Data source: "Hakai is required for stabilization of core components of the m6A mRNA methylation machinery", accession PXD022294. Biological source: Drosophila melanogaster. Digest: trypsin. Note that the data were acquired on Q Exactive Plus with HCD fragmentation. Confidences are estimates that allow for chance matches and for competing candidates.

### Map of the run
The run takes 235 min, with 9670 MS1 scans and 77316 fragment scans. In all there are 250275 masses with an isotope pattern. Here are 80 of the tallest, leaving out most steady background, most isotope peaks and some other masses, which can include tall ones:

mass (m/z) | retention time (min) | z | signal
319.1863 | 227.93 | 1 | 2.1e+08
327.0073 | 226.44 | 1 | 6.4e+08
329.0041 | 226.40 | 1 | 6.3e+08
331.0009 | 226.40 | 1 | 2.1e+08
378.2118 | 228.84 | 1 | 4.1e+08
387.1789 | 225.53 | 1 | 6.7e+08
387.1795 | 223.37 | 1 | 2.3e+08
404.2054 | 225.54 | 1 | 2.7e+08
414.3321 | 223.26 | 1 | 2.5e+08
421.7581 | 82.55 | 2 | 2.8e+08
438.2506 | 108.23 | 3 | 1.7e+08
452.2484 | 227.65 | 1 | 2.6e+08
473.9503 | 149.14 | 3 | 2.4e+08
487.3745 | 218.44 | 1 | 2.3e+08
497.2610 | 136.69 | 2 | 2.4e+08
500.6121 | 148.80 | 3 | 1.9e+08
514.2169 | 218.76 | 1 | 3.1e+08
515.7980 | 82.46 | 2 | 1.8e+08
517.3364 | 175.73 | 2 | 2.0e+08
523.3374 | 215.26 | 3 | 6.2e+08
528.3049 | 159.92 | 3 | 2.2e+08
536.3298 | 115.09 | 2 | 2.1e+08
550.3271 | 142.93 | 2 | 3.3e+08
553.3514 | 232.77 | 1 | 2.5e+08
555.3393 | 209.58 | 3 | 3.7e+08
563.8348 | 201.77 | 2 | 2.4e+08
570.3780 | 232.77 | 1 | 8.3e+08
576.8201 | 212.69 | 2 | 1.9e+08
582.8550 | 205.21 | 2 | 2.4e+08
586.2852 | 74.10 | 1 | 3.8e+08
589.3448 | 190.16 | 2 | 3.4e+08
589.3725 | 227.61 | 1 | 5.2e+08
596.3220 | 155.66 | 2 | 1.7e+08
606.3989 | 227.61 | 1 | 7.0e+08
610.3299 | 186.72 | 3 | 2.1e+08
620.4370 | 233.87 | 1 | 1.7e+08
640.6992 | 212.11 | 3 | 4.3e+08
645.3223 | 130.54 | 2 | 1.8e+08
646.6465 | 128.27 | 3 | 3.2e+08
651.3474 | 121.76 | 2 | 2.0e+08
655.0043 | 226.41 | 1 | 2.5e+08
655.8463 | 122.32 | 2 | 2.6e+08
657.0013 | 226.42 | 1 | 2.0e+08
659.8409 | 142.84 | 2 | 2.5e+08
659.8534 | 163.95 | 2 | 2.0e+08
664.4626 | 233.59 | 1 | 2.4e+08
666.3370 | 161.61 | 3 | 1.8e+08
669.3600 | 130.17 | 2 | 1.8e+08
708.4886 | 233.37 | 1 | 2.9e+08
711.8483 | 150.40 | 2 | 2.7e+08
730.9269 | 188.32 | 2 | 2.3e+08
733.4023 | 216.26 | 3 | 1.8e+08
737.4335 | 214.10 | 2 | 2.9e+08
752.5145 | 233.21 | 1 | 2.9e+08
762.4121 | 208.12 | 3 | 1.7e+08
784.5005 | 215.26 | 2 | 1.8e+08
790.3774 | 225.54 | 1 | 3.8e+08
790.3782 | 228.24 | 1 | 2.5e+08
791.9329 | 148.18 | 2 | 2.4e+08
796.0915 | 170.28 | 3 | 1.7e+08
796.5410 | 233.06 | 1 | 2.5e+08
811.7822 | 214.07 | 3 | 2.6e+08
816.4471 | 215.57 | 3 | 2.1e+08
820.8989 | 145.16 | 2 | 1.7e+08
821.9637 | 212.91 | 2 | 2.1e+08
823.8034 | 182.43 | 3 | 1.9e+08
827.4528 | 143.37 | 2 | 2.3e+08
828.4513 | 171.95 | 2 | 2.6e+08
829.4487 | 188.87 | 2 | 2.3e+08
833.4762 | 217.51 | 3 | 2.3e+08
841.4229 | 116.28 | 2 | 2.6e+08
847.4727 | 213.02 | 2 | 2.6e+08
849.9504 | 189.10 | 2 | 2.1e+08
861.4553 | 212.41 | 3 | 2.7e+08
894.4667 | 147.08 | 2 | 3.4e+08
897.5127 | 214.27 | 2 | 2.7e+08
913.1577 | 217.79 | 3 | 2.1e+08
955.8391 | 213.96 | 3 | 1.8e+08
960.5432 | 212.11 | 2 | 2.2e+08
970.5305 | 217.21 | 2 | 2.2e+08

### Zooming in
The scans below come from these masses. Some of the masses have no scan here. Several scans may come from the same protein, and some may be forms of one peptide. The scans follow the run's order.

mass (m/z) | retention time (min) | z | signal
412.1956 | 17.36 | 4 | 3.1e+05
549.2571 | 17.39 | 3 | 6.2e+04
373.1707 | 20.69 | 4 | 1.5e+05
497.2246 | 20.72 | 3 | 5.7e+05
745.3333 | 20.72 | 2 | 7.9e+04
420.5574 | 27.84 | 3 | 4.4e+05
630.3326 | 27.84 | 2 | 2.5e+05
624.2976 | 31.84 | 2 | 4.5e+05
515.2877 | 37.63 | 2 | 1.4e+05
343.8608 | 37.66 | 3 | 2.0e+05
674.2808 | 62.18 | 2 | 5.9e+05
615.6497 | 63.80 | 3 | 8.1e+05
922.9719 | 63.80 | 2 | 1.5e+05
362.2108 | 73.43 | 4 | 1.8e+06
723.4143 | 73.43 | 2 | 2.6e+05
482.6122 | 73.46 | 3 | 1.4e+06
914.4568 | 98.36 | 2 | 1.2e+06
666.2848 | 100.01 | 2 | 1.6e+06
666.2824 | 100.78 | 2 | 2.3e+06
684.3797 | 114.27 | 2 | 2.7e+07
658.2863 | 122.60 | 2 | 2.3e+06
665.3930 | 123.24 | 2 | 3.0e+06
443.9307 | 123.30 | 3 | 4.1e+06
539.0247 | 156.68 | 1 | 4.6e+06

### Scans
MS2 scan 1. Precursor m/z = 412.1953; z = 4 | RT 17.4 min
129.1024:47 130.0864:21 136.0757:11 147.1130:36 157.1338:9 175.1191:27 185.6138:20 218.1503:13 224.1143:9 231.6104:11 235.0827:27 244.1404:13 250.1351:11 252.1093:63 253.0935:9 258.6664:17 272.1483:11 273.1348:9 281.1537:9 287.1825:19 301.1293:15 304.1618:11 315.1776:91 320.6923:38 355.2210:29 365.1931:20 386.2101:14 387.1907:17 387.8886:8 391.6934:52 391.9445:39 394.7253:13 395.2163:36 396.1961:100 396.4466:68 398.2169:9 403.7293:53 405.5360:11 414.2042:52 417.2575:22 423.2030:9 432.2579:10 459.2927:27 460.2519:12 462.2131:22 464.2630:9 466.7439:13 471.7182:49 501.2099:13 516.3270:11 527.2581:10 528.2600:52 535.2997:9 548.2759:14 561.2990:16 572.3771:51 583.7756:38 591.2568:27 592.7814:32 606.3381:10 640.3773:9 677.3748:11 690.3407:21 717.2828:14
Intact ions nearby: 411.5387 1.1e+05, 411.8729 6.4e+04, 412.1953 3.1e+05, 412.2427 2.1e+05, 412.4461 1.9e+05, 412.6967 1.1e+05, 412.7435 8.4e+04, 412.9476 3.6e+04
Possible peptides:
- RSAM(ox)ELDHEEKER	99%
Source protein: Sterile20-like kinase, isoform B (Slik, Q9W179)
Assignments: 175.1191 -> y1; 231.6104 -> b4++; 244.1404 -> b2; 272.1483 -> y4-H2O++; 281.1537 -> y4++; 287.1825 -> a3; 304.1618 -> y2; 315.1776 -> b3; 387.1907 -> internal EEK; 396.1961 -> precursor-CH4SO++++; 396.4466 -> precursor-CH4SO++++ isotope; 398.2169 -> b4-CH4SO; 414.2042 -> y6++; 432.2579 -> y3; 462.2131 -> b4; 471.7182 -> y7++; 527.2581 -> b5-CH4SO; 528.2600 -> y8++; 561.2990 -> y4; 583.7756 -> y9-H2O++; 591.2568 -> b5; 592.7814 -> y9++; 690.3407 -> y5

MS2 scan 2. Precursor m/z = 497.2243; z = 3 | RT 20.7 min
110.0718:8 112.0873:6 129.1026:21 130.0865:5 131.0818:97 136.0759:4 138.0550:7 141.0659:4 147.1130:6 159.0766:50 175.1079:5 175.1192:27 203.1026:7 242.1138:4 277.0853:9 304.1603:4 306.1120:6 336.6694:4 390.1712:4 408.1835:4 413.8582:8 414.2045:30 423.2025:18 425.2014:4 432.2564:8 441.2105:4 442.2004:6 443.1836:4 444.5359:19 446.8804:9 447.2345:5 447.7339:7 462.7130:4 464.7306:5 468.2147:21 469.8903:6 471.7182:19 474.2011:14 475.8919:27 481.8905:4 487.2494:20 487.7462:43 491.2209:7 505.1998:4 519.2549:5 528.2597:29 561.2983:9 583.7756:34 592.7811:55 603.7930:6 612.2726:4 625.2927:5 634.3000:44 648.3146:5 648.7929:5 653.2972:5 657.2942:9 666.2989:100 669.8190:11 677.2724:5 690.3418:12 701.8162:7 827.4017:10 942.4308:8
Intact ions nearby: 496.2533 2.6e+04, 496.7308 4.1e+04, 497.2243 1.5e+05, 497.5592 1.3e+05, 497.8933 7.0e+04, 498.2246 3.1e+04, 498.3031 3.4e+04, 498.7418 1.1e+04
Compared with scan 1, the neutral mass is about 156.10 Da lighter. The peaks in common include that scan's y2, y3, y4, y5, y6++, y7++, y8++ and y9++. Moved by the same mass: scan 1's b3 to 159.0766 (b2 here), b4 to 306.1120 (b3 here).
Possible peptides:
- SAM(ox)ELDHEEKER	99%
Source protein: Sterile20-like kinase, isoform B (Slik, Q9W179)
Assignments: 110.0718 -> immonium H; 112.0873 -> immonium R-NH3; 131.0818 -> a2; 141.0659 -> b2-H2O; 159.0766 -> b2; 175.1192 -> y1; 242.1138 -> b3-CH4SO; 277.0853 -> internal M(ox)E; 304.1603 -> y2; 306.1120 -> b3; 336.6694 -> y5-H2O++; 390.1712 -> internal M(ox)EL; 414.2045 -> y6++; 432.2564 -> y3; 444.5359 -> y10+++; 462.7130 -> y7-H2O++; 468.2147 -> y11+++; 471.7182 -> y7++; 475.8919 -> precursor-CH4SO+++; 491.2209 -> precursor-H2O+++; 505.1998 -> internal M(ox)ELD; 519.2549 -> y8-H2O++; 528.2597 -> y8++; 561.2983 -> y4; 583.7756 -> y9-H2O++; 592.7811 -> y9++; 634.3000 -> y10-CH4SO++; 657.2942 -> y10-H2O++; 666.2989 -> y10++; 669.8190 -> y11-CH4SO++; 690.3418 -> y5; 701.8162 -> y11++; 827.4017 -> y6; 942.4308 -> y7

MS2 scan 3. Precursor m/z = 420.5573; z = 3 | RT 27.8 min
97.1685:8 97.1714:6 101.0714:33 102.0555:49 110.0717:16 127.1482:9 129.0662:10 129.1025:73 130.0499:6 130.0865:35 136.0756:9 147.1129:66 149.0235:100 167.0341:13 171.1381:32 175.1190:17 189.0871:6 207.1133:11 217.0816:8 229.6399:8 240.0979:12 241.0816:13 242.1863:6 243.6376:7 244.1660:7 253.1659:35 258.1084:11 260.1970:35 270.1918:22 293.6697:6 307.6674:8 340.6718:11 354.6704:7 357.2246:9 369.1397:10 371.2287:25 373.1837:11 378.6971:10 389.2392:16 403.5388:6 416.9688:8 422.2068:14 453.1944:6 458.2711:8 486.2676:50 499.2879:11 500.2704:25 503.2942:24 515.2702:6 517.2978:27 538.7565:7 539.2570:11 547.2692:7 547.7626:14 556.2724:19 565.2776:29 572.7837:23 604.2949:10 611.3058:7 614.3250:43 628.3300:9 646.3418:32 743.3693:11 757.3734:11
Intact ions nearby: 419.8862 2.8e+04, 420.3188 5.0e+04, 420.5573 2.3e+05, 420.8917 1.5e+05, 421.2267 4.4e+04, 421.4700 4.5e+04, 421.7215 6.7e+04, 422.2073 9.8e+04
Possible peptides:
- IRSEQEQELK	99%
Source protein: Sterile20-like kinase, isoform B (Slik, Q9W179)
Assignments: 101.0714 -> immonium Q; 102.0555 -> immonium E; 129.1025 -> y1-H2O; 130.0865 -> y1-NH3; 147.1129 -> y1; 189.0871 -> internal SE-CO; 217.0816 -> internal SE; 240.0979 -> internal EQ-H2O; 242.1863 -> y2-H2O; 243.6376 -> b4++; 253.1659 -> b2-NH3; 258.1084 -> internal EQ; 260.1970 -> y2; 270.1918 -> b2; 307.6674 -> b5++; 357.2246 -> b3; 371.2287 -> y3-H2O; 373.1837 -> internal RSE; 378.6971 -> y6-H2O++; 389.2392 -> y3; 458.2711 -> a4; 486.2676 -> b4; 499.2879 -> y4-H2O; 500.2704 -> y4-NH3; 517.2978 -> y4; 565.2776 -> y9-NH3++; 614.3250 -> b5; 628.3300 -> y5-H2O; 646.3418 -> y5; 743.3693 -> b6; 757.3734 -> y6-NH3

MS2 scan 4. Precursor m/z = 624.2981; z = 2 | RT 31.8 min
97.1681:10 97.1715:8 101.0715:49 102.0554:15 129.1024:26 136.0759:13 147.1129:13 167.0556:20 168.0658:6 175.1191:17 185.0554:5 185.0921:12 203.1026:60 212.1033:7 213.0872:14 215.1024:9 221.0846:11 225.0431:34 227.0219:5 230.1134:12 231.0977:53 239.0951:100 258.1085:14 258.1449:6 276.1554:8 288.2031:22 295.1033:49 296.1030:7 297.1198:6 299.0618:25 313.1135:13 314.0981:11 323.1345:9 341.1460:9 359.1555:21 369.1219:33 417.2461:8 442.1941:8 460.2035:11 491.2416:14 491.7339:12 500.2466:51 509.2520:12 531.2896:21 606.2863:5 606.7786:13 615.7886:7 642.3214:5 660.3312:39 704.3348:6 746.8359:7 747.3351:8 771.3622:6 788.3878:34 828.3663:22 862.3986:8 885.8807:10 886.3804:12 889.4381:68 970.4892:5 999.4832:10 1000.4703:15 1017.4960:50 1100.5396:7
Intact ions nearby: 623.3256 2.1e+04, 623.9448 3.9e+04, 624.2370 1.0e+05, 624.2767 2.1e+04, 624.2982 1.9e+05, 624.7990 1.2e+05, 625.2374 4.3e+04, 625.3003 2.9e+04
Possible peptides:
- TEQTQENELR	99%
Source protein: Sterile20-like kinase, isoform B (Slik, Q9W179)
Assignments: 101.0715 -> immonium Q; 102.0554 -> immonium E; 175.1191 -> y1; 203.1026 -> a2; 212.1033 -> internal QT-H2O; 213.0872 -> b2-H2O; 230.1134 -> internal QT; 231.0977 -> b2; 258.1085 -> internal EQ; 288.2031 -> y2; 341.1460 -> b3-H2O; 359.1555 -> b3; 417.2461 -> y3; 442.1941 -> b4-H2O; 460.2035 -> b4; 500.2466 -> y8-H2O++; 509.2520 -> y8++; 531.2896 -> y4; 615.7886 -> precursor-NH3++; 642.3214 -> y5-H2O; 660.3312 -> y5; 771.3622 -> y6-NH3; 788.3878 -> y6; 889.4381 -> y7; 999.4832 -> y8-H2O; 1000.4703 -> y8-NH3; 1017.4960 -> y8

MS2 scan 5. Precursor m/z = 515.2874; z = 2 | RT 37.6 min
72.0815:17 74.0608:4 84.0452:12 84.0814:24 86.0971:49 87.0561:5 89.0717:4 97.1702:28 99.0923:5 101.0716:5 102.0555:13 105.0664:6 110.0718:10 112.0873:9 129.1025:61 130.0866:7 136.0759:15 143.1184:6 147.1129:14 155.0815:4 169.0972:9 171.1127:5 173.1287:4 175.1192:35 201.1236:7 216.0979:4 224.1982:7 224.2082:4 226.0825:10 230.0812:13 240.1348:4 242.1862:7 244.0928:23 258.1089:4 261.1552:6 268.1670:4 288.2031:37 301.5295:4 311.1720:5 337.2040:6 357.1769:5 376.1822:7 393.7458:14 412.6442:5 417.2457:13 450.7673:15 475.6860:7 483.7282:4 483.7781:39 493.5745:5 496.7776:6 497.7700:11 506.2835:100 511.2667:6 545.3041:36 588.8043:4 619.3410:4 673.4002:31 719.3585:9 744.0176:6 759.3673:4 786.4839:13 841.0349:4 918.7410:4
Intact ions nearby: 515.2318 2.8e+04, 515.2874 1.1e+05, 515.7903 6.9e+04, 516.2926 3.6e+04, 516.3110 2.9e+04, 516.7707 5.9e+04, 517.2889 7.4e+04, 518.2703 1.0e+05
Possible peptides:
- ENLKQEIR	99%
Source protein: Sterile20-like kinase, isoform B (Slik, Q9W179)
Assignments: 84.0452 -> immonium E-H2O; 84.0814 -> immonium K-NH3; 86.0971 -> immonium L/I; 87.0561 -> immonium N; 101.0716 -> immonium Q; 102.0555 -> a1; 112.0873 -> immonium R-NH3; 175.1192 -> y1; 216.0979 -> a2; 226.0825 -> b2-H2O; 242.1862 -> internal LK; 244.0928 -> b2; 258.1089 -> internal QE; 288.2031 -> y2; 337.2040 -> y5++; 357.1769 -> b3; 393.7458 -> y6++; 417.2457 -> y3; 450.7673 -> y7++; 506.2835 -> precursor-H2O++; 545.3041 -> y4; 673.4002 -> y5; 786.4839 -> y6

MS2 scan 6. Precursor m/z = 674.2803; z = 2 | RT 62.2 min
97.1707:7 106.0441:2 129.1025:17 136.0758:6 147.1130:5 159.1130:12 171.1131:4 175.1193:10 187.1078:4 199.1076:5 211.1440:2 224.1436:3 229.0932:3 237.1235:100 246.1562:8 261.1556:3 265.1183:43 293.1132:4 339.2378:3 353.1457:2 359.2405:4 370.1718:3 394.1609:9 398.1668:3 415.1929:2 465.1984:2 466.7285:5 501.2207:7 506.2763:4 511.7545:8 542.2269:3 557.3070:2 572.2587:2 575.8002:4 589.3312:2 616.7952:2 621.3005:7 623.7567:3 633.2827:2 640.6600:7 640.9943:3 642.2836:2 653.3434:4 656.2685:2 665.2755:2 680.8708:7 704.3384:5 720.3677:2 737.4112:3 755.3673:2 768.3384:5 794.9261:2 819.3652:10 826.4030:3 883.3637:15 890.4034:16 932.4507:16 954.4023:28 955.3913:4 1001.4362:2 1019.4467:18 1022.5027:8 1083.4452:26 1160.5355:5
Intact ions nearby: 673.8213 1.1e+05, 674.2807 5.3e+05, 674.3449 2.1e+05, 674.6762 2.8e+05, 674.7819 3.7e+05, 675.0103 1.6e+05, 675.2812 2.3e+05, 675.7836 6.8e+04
Possible peptides:
- TYEADM(ox)DM(ox)LAR	99%
Source protein: Sterile20-like kinase, isoform B (Slik, Q9W179)
Assignments: 136.0758 -> immonium Y; 175.1193 -> y1; 237.1235 -> a2; 246.1562 -> y2; 265.1183 -> b2; 293.1132 -> internal YE; 359.2405 -> y3; 394.1609 -> b3; 465.1984 -> b4; 506.2763 -> y4; 542.2269 -> y9++; 557.3070 -> y5-CH4SO; 621.3005 -> y5; 623.7567 -> y10++; 642.2836 -> precursor-CH4SO++; 665.2755 -> precursor-H2O++; 704.3384 -> y6-CH4SO; 768.3384 -> y6; 819.3652 -> y7-CH4SO; 883.3637 -> y7; 890.4034 -> y8-CH4SO; 954.4023 -> y8; 1019.4467 -> y9-CH4SO; 1083.4452 -> y9

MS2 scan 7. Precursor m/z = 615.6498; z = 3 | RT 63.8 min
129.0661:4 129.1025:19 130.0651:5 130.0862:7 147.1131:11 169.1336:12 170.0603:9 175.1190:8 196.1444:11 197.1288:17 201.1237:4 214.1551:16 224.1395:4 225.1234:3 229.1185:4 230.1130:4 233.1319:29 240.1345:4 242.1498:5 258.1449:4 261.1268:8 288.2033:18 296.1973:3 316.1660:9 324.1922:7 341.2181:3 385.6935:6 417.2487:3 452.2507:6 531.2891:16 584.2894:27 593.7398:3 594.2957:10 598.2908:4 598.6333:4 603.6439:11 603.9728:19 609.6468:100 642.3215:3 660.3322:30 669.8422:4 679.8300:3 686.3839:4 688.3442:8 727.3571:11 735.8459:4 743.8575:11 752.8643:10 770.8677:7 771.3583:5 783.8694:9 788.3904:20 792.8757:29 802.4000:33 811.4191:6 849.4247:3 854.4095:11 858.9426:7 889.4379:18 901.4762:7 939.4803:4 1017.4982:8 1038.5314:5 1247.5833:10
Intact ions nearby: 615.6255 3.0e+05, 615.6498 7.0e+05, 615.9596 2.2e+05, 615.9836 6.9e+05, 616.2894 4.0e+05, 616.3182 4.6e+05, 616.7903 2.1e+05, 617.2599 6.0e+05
Against scan 4, this peptide measures about 597.35 Da heavier. The peaks in common include scan 4's y1, y2, y3, y4, y5, y6, y7 and y8.
Possible peptides:
- QLVEKTEQTQENELR	99%
Source protein: Sterile20-like kinase, isoform B (Slik, Q9W179)
Assignments: 175.1190 -> y1; 201.1237 -> internal VE-CO; 214.1551 -> a2; 224.1395 -> b2-H2O; 225.1234 -> b2-NH3; 229.1185 -> internal VE; 230.1130 -> internal QT; 240.1345 -> internal EK-H2O; 242.1498 -> b2; 258.1449 -> internal EK; 288.2033 -> y2; 324.1922 -> b3-NH3; 341.2181 -> b3; 385.6935 -> y6-H2O++; 417.2487 -> y3; 452.2507 -> b4-H2O; 531.2891 -> y4; 609.6468 -> precursor-H2O+++; 642.3215 -> y5-H2O; 660.3322 -> y5; 679.8300 -> y11-NH3++; 688.3442 -> y11++; 743.8575 -> y12-H2O++; 752.8643 -> y12++; 770.8677 -> b13-NH3++; 771.3583 -> y6-NH3; 788.3904 -> y6; 802.4000 -> y13++; 811.4191 -> b7-NH3; 858.9426 -> y14++; 889.4379 -> y7; 939.4803 -> b8-NH3; 1017.4982 -> y8; 1247.5833 -> y10

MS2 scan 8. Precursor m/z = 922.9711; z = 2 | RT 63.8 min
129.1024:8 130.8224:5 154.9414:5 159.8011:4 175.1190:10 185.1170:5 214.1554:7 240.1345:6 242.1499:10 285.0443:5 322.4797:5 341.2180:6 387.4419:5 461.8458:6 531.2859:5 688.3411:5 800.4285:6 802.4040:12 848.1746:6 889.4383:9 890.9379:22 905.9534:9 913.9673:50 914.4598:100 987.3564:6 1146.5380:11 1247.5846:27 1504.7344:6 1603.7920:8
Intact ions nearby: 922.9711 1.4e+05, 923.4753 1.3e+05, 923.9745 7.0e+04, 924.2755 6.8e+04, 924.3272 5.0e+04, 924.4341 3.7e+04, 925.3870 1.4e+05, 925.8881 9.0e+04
Same neutral mass as scan 7, in a different charge state and at about the same time. Recurring here: scan 7's b2, b3, y1, y4, y7, y10, y11++ and y13++.
Possible peptides:
- QLVEKTEQTQENELR	99%
Source protein: Sterile20-like kinase, isoform B (Slik, Q9W179)
Assignments: 175.1190 -> y1; 214.1554 -> a2; 242.1499 -> b2; 341.2180 -> b3; 531.2859 -> y4; 688.3411 -> y11++; 802.4040 -> y13++; 889.4383 -> y7; 913.9673 -> precursor-H2O++; 914.4598 -> precursor-NH3++; 1146.5380 -> y9; 1247.5846 -> y10; 1504.7344 -> y12; 1603.7920 -> y13

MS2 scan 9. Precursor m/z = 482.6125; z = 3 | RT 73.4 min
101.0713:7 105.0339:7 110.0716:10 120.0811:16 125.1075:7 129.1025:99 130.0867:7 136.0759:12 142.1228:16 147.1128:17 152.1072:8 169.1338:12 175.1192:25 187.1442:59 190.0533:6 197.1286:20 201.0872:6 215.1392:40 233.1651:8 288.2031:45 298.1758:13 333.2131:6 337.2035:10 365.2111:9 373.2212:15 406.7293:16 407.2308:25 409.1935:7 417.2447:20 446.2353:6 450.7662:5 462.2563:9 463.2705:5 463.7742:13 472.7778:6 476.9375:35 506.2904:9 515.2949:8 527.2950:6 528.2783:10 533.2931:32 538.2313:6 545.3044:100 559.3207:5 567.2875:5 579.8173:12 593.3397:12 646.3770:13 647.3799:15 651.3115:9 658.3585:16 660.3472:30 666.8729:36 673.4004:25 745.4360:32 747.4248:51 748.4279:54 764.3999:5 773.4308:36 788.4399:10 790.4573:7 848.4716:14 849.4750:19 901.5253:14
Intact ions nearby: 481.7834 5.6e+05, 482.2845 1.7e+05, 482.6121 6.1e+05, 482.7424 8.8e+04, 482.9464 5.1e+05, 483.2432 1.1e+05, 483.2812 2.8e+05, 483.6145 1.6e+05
Compared with scan 5, the neutral mass is about 416.26 Da heavier. Recurring here: scan 5's y1, y2, y3, y4, y5, y5++ and y7++. Shifted by that mass: scan 5's b2 to 660.3472 (b5 here), b3 to 773.4308 (b6 here).
Possible peptides:
- IFRENLKQEIR	99%
Source protein: Sterile20-like kinase, isoform B (Slik, Q9W179)
Assignments: 101.0713 -> immonium Q; 120.0811 -> immonium F; 175.1192 -> y1; 233.1651 -> a2; 288.2031 -> y2; 337.2035 -> y5++; 417.2447 -> y3; 450.7662 -> y7++; 476.9375 -> precursor-NH3+++; 506.2904 -> b8-H2O++; 515.2949 -> b8++; 527.2950 -> y4-H2O; 528.2783 -> y4-NH3; 545.3044 -> y4; 579.8173 -> b9++; 593.3397 -> y9++; 658.3585 -> y10-NH3++; 660.3472 -> b5; 666.8729 -> y10++; 673.4004 -> y5; 745.4360 -> a6; 773.4308 -> b6; 901.5253 -> b7
Probable co-eluting peptide: LTTIAESVK (2+), giving 147.1128 -> y1; 215.1392 -> b2; 333.2131 -> y3; 462.2563 -> y4; 533.2931 -> y5; 646.3770 -> y6; 747.4248 -> y7; 848.4716 -> y8

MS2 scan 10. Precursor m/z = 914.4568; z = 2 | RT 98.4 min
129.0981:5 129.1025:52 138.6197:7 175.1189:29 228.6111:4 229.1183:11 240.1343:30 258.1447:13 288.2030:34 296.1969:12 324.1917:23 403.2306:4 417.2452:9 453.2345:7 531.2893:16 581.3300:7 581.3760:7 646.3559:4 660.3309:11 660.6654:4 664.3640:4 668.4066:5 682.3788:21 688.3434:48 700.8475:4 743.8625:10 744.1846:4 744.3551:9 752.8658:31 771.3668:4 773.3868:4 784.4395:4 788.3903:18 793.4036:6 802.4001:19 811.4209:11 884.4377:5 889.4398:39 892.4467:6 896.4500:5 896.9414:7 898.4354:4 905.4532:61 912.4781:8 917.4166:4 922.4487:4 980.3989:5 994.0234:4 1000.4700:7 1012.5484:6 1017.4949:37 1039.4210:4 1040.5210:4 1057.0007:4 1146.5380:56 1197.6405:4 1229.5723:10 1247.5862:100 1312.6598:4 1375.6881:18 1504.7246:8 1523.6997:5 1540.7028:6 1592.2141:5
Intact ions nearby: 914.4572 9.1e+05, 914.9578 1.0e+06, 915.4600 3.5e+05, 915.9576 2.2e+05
Compared with scan 7, this peptide measures about 17.03 Da lighter. Shared peaks include scan 7's y5, y6, y7, y8, y10, y11++, y12++ and y13++. Shifted by that mass: scan 7's b3 to 324.1917.
Possible peptides:
- (pyro)-QLVEKTEQTQENELR	99%
Source protein: Sterile20-like kinase, isoform B (Slik, Q9W179)
Assignments: 175.1189 -> y1; 229.1183 -> internal VE; 240.1343 -> internal EK-H2O; 258.1447 -> internal EK; 288.2030 -> y2; 296.1969 -> a3; 324.1917 -> b3; 417.2452 -> y3; 453.2345 -> b4; 531.2893 -> y4; 581.3300 -> b5; 660.3309 -> y5; 664.3640 -> b6-H2O; 682.3788 -> b6; 688.3434 -> y11++; 743.8625 -> y12-H2O++; 744.3551 -> y12-NH3++; 752.8658 -> y12++; 771.3668 -> y6-NH3; 788.3903 -> y6; 793.4036 -> b7-H2O; 802.4001 -> y13++; 811.4209 -> b7; 889.4398 -> y7; 905.4532 -> precursor-H2O++; 922.4487 -> b8-NH3; 1000.4700 -> y8-NH3; 1017.4949 -> y8; 1040.5210 -> b9; 1146.5380 -> y9; 1229.5723 -> y10-H2O; 1247.5862 -> y10; 1375.6881 -> y11; 1504.7246 -> y12; 1523.6997 -> b13-NH3; 1540.7028 -> b13

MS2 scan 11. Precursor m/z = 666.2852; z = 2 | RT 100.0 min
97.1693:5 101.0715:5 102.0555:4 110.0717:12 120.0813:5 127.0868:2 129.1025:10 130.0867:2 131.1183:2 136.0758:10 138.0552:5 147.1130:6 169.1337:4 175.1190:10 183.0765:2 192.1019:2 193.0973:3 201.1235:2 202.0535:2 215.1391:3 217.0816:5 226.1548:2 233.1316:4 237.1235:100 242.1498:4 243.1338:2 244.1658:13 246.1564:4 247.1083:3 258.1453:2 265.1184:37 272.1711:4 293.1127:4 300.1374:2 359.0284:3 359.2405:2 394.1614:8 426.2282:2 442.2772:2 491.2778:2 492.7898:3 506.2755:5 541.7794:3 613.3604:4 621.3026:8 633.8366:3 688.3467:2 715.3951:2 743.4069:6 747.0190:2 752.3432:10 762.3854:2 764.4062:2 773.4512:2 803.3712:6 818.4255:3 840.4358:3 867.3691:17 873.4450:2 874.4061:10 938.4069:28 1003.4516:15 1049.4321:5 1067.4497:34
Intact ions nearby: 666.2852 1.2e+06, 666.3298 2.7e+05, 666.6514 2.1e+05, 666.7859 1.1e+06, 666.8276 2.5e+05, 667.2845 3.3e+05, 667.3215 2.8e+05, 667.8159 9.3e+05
Compared with scan 6, the neutral mass is about 15.99 Da lighter. Shared peaks include that scan's b2, b3, y1, y2, y3, y4 and y5. Moved by the same mass: that scan's y6 to 752.3432, y7 to 867.3691, y8 to 938.4069, y9 to 1067.4497.
Possible peptides:
- TYEADMDM(ox)LAR	99%
Source protein: Sterile20-like kinase, isoform B (Slik, Q9W179)
Assignments: 102.0555 -> immonium E; 136.0758 -> immonium Y; 175.1190 -> y1; 237.1235 -> a2; 246.1564 -> y2; 247.1083 -> b2-H2O; 265.1184 -> b2; 293.1127 -> internal YE; 359.2405 -> y3; 394.1614 -> b3; 442.2772 -> y4-CH4SO; 506.2755 -> y4; 621.3026 -> y5; 688.3467 -> y6-CH4SO; 752.3432 -> y6; 803.3712 -> y7-CH4SO; 867.3691 -> y7; 874.4061 -> y8-CH4SO; 938.4069 -> y8; 1003.4516 -> y9-CH4SO; 1049.4321 -> y9-H2O; 1067.4497 -> y9

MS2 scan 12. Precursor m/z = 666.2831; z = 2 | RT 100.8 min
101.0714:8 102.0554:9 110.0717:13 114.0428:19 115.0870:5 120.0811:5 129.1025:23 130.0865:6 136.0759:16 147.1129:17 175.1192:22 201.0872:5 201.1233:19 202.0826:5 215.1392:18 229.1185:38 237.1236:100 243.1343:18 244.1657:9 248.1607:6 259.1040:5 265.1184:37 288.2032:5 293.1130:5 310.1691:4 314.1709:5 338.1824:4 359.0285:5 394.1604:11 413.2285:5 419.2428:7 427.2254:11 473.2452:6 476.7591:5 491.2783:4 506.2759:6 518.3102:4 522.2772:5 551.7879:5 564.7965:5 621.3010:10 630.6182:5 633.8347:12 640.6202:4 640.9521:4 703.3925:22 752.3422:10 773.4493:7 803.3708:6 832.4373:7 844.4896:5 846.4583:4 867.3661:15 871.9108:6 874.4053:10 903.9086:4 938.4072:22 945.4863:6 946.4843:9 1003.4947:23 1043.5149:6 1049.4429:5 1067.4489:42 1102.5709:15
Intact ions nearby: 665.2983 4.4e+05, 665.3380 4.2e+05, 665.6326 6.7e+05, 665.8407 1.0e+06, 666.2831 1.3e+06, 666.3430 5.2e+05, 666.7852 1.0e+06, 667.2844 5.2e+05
Same precursor as scan 11. The peaks in common include that scan's b3, y1, y4, y5, y6, y7, y8 and y9.
Possible peptides:
- TYEADMDM(ox)LAR	98%
Source protein: Sterile20-like kinase, isoform B (Slik, Q9W179)
Assignments: 102.0554 -> immonium E; 136.0759 -> immonium Y; 175.1192 -> y1; 237.1236 -> a2; 265.1184 -> b2; 394.1604 -> b3; 506.2759 -> y4; 621.3010 -> y5; 752.3422 -> y6; 803.3708 -> y7-CH4SO; 867.3661 -> y7; 874.4053 -> y8-CH4SO; 938.4072 -> y8; 1049.4429 -> y9-H2O; 1067.4489 -> y9
Probable co-eluting peptide: VEVGNEGQVMLR (2+), giving 229.1185 -> b2; 288.2032 -> y2; 419.2428 -> y3; 518.3102 -> y4; 703.3925 -> y6; 832.4373 -> y7; 1003.4947 -> y9; 1102.5709 -> y10

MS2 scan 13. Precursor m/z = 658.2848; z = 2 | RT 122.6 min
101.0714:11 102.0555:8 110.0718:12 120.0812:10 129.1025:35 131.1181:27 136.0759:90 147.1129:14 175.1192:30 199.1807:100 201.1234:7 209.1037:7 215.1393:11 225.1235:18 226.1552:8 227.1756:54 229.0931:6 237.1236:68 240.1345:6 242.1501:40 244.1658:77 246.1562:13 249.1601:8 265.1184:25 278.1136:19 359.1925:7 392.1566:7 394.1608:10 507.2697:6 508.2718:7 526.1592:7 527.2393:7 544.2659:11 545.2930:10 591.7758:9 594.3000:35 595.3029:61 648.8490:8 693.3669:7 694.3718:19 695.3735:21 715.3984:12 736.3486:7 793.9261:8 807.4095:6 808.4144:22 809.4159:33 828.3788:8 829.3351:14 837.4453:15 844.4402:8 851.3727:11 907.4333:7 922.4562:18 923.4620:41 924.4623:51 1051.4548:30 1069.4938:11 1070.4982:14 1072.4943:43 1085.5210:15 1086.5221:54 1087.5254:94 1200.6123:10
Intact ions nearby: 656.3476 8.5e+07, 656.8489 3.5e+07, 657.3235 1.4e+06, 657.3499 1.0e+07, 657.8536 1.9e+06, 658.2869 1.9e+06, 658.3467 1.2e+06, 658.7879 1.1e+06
Compared with scan 12, this peptide measures about 16.00 Da lighter. Recurring here: scan 12's b2, b3 and y1. Moved by the same mass: scan 12's y6 to 736.3486, y7 to 851.3727, y9 to 1051.4548.
Possible peptides:
- TYEADMDMLAR	99%
Source protein: Sterile20-like kinase, isoform B (Slik, Q9W179)
Assignments: 102.0555 -> immonium E; 136.0759 -> immonium Y; 175.1192 -> y1; 237.1236 -> a2; 246.1562 -> y2; 265.1184 -> b2; 394.1608 -> b3; 736.3486 -> y6; 851.3727 -> y7; 1051.4548 -> y9
Probable co-eluting peptide: IQC(nem)EGLSVDPK (2+), giving 147.1129 -> y1; 242.1501 -> b2; 244.1658 -> y2; 359.1925 -> y3; 545.2930 -> y5; 715.3984 -> y7; 844.4402 -> y8; 1072.4943 -> y9

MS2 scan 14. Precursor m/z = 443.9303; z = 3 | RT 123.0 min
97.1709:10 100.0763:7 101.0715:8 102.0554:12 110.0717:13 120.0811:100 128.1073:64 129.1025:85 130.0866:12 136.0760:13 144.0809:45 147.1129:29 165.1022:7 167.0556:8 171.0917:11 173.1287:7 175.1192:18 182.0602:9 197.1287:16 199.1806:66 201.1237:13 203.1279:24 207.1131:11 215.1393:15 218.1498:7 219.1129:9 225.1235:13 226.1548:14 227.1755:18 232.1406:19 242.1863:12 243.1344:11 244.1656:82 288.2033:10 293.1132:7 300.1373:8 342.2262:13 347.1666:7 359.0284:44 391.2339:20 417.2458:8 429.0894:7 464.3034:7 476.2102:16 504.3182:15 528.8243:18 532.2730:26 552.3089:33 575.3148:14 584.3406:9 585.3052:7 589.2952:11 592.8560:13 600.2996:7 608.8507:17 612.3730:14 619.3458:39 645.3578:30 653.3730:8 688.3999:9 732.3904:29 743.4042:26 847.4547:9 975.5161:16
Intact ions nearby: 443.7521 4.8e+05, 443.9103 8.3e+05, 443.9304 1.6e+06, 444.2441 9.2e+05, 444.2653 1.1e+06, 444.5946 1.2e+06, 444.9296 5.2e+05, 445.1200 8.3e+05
Possible peptides:
- LLKQEVDLFPK	99%
Source protein: Sterile20-like kinase, isoform B (Slik, Q9W179)
Assignments: 101.0715 -> immonium Q; 102.0554 -> immonium E; 120.0811 -> immonium F; 129.1025 -> y1-H2O; 130.0866 -> y1-NH3; 147.1129 -> y1; 199.1806 -> a2; 226.1548 -> y2-H2O; 227.1755 -> b2; 244.1656 -> y2; 391.2339 -> y3; 504.3182 -> y4; 552.3089 -> y9++; 608.8507 -> y10++; 612.3730 -> b5; 619.3458 -> y5; 847.4547 -> y7; 975.5161 -> y8

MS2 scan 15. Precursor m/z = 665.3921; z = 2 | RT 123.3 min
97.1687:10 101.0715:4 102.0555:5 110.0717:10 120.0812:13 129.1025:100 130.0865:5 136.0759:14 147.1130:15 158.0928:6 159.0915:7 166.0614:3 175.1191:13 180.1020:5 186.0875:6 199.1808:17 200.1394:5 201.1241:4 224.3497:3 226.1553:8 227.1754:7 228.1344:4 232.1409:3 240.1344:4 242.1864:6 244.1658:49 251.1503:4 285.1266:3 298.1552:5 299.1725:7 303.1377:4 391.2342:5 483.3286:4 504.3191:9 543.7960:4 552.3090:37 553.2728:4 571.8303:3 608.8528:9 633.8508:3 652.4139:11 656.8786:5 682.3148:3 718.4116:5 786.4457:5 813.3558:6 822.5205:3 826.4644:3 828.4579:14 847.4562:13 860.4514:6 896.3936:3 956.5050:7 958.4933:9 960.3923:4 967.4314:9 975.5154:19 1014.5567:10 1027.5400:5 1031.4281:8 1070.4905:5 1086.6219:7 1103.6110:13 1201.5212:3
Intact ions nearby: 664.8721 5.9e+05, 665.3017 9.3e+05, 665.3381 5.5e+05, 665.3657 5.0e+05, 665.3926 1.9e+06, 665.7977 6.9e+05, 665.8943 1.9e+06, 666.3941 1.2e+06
The same neutral mass as scan 14, at another charge and at about the same time. The peaks in common include that scan's y1, y2, y3, y4, y7, y8, y9++ and y10++.
Possible peptides:
- LLKQEVDLFPK	99%
Source protein: Sterile20-like kinase, isoform B (Slik, Q9W179)
Assignments: 101.0715 -> immonium Q; 102.0555 -> immonium E; 120.0812 -> immonium F; 129.1025 -> y1-H2O; 130.0865 -> y1-NH3; 147.1130 -> y1; 199.1808 -> a2; 226.1553 -> y2-H2O; 227.1754 -> b2; 242.1864 -> internal LK; 244.1658 -> y2; 391.2342 -> y3; 483.3286 -> b4; 504.3191 -> y4; 543.7960 -> y9-NH3++; 552.3090 -> y9++; 608.8528 -> y10++; 656.8786 -> precursor-NH3++; 718.4116 -> y6; 826.4644 -> b7; 847.4562 -> y7; 958.4933 -> y8-NH3; 975.5154 -> y8; 1086.6219 -> b9; 1103.6110 -> y9

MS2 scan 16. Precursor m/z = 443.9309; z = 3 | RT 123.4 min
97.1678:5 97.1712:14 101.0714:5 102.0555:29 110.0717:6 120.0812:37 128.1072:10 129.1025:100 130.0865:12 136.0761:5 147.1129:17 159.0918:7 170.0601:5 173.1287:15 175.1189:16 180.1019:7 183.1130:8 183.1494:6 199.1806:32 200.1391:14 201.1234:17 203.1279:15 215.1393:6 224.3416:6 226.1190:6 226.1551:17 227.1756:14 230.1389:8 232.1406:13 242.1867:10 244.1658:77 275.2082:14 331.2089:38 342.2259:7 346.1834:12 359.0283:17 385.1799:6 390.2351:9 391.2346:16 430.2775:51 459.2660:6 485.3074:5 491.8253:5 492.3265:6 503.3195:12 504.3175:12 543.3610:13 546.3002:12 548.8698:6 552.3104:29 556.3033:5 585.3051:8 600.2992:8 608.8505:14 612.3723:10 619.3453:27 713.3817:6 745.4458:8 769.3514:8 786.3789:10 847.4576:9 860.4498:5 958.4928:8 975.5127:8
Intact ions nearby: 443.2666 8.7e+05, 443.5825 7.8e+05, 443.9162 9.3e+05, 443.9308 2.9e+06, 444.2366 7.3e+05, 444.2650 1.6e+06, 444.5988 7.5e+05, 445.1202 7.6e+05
Same neutral mass as scan 15, in a different charge state and at about the same time. Recurring here: that scan's y1, y2, y3, y4, y7, y8, y9++ and y10++.
Possible peptides:
- LLKQEVDLFPK	99%
Source protein: Sterile20-like kinase, isoform B (Slik, Q9W179)
Assignments: 101.0714 -> immonium Q; 102.0555 -> immonium E; 120.0812 -> immonium F; 129.1025 -> y1-H2O; 130.0865 -> y1-NH3; 147.1129 -> y1; 199.1806 -> a2; 226.1551 -> y2-H2O; 227.1756 -> b2; 244.1658 -> y2; 391.2346 -> y3; 504.3175 -> y4; 552.3104 -> y9++; 608.8505 -> y10++; 612.3723 -> b5; 619.3453 -> y5; 847.4576 -> y7; 958.4928 -> y8-NH3; 975.5127 -> y8

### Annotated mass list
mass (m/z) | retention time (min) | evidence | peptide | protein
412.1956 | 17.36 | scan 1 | RSAM(ox)ELDHEEKER | Slik
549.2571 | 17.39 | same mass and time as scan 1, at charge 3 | RSAM(ox)ELDHEEKER | Slik
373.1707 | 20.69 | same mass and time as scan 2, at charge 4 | SAM(ox)ELDHEEKER | Slik
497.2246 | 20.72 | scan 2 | SAM(ox)ELDHEEKER | Slik
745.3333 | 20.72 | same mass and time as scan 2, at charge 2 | SAM(ox)ELDHEEKER | Slik
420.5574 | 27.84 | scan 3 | IRSEQEQELK | Slik
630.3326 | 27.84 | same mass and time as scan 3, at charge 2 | IRSEQEQELK | Slik
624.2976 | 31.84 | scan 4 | TEQTQENELR | Slik
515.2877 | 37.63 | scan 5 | ENLKQEIR | Slik
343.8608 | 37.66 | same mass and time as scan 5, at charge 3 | ENLKQEIR | Slik
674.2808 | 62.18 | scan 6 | TYEADM(ox)DM(ox)LAR | Slik
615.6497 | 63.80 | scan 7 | QLVEKTEQTQENELR | Slik
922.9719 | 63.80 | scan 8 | QLVEKTEQTQENELR | Slik
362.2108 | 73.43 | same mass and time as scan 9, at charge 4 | IFRENLKQEIR | Slik
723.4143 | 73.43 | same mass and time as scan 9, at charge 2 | IFRENLKQEIR | Slik
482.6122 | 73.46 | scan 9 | IFRENLKQEIR | Slik
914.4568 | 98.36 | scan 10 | (pyro)-QLVEKTEQTQENELR | Slik
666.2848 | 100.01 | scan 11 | TYEADMDM(ox)LAR | Slik
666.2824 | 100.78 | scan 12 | TYEADMDM(ox)LAR | Slik
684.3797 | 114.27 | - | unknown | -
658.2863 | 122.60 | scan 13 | TYEADMDMLAR | Slik
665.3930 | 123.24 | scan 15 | LLKQEVDLFPK | Slik
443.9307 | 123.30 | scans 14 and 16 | LLKQEVDLFPK | Slik
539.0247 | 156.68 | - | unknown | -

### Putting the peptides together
- Scans 1, 2, 3, 4, 5, 6, 7, 8, 9, 10, 11, 12, 13, 14, 15 and 16: 9 peptides of Sterile20-like kinase, isoform B (Slik, Q9W179). These scans cover residues 979-989, 993-1007, 1013-1044 and 1055-1067 of its 1703 residues.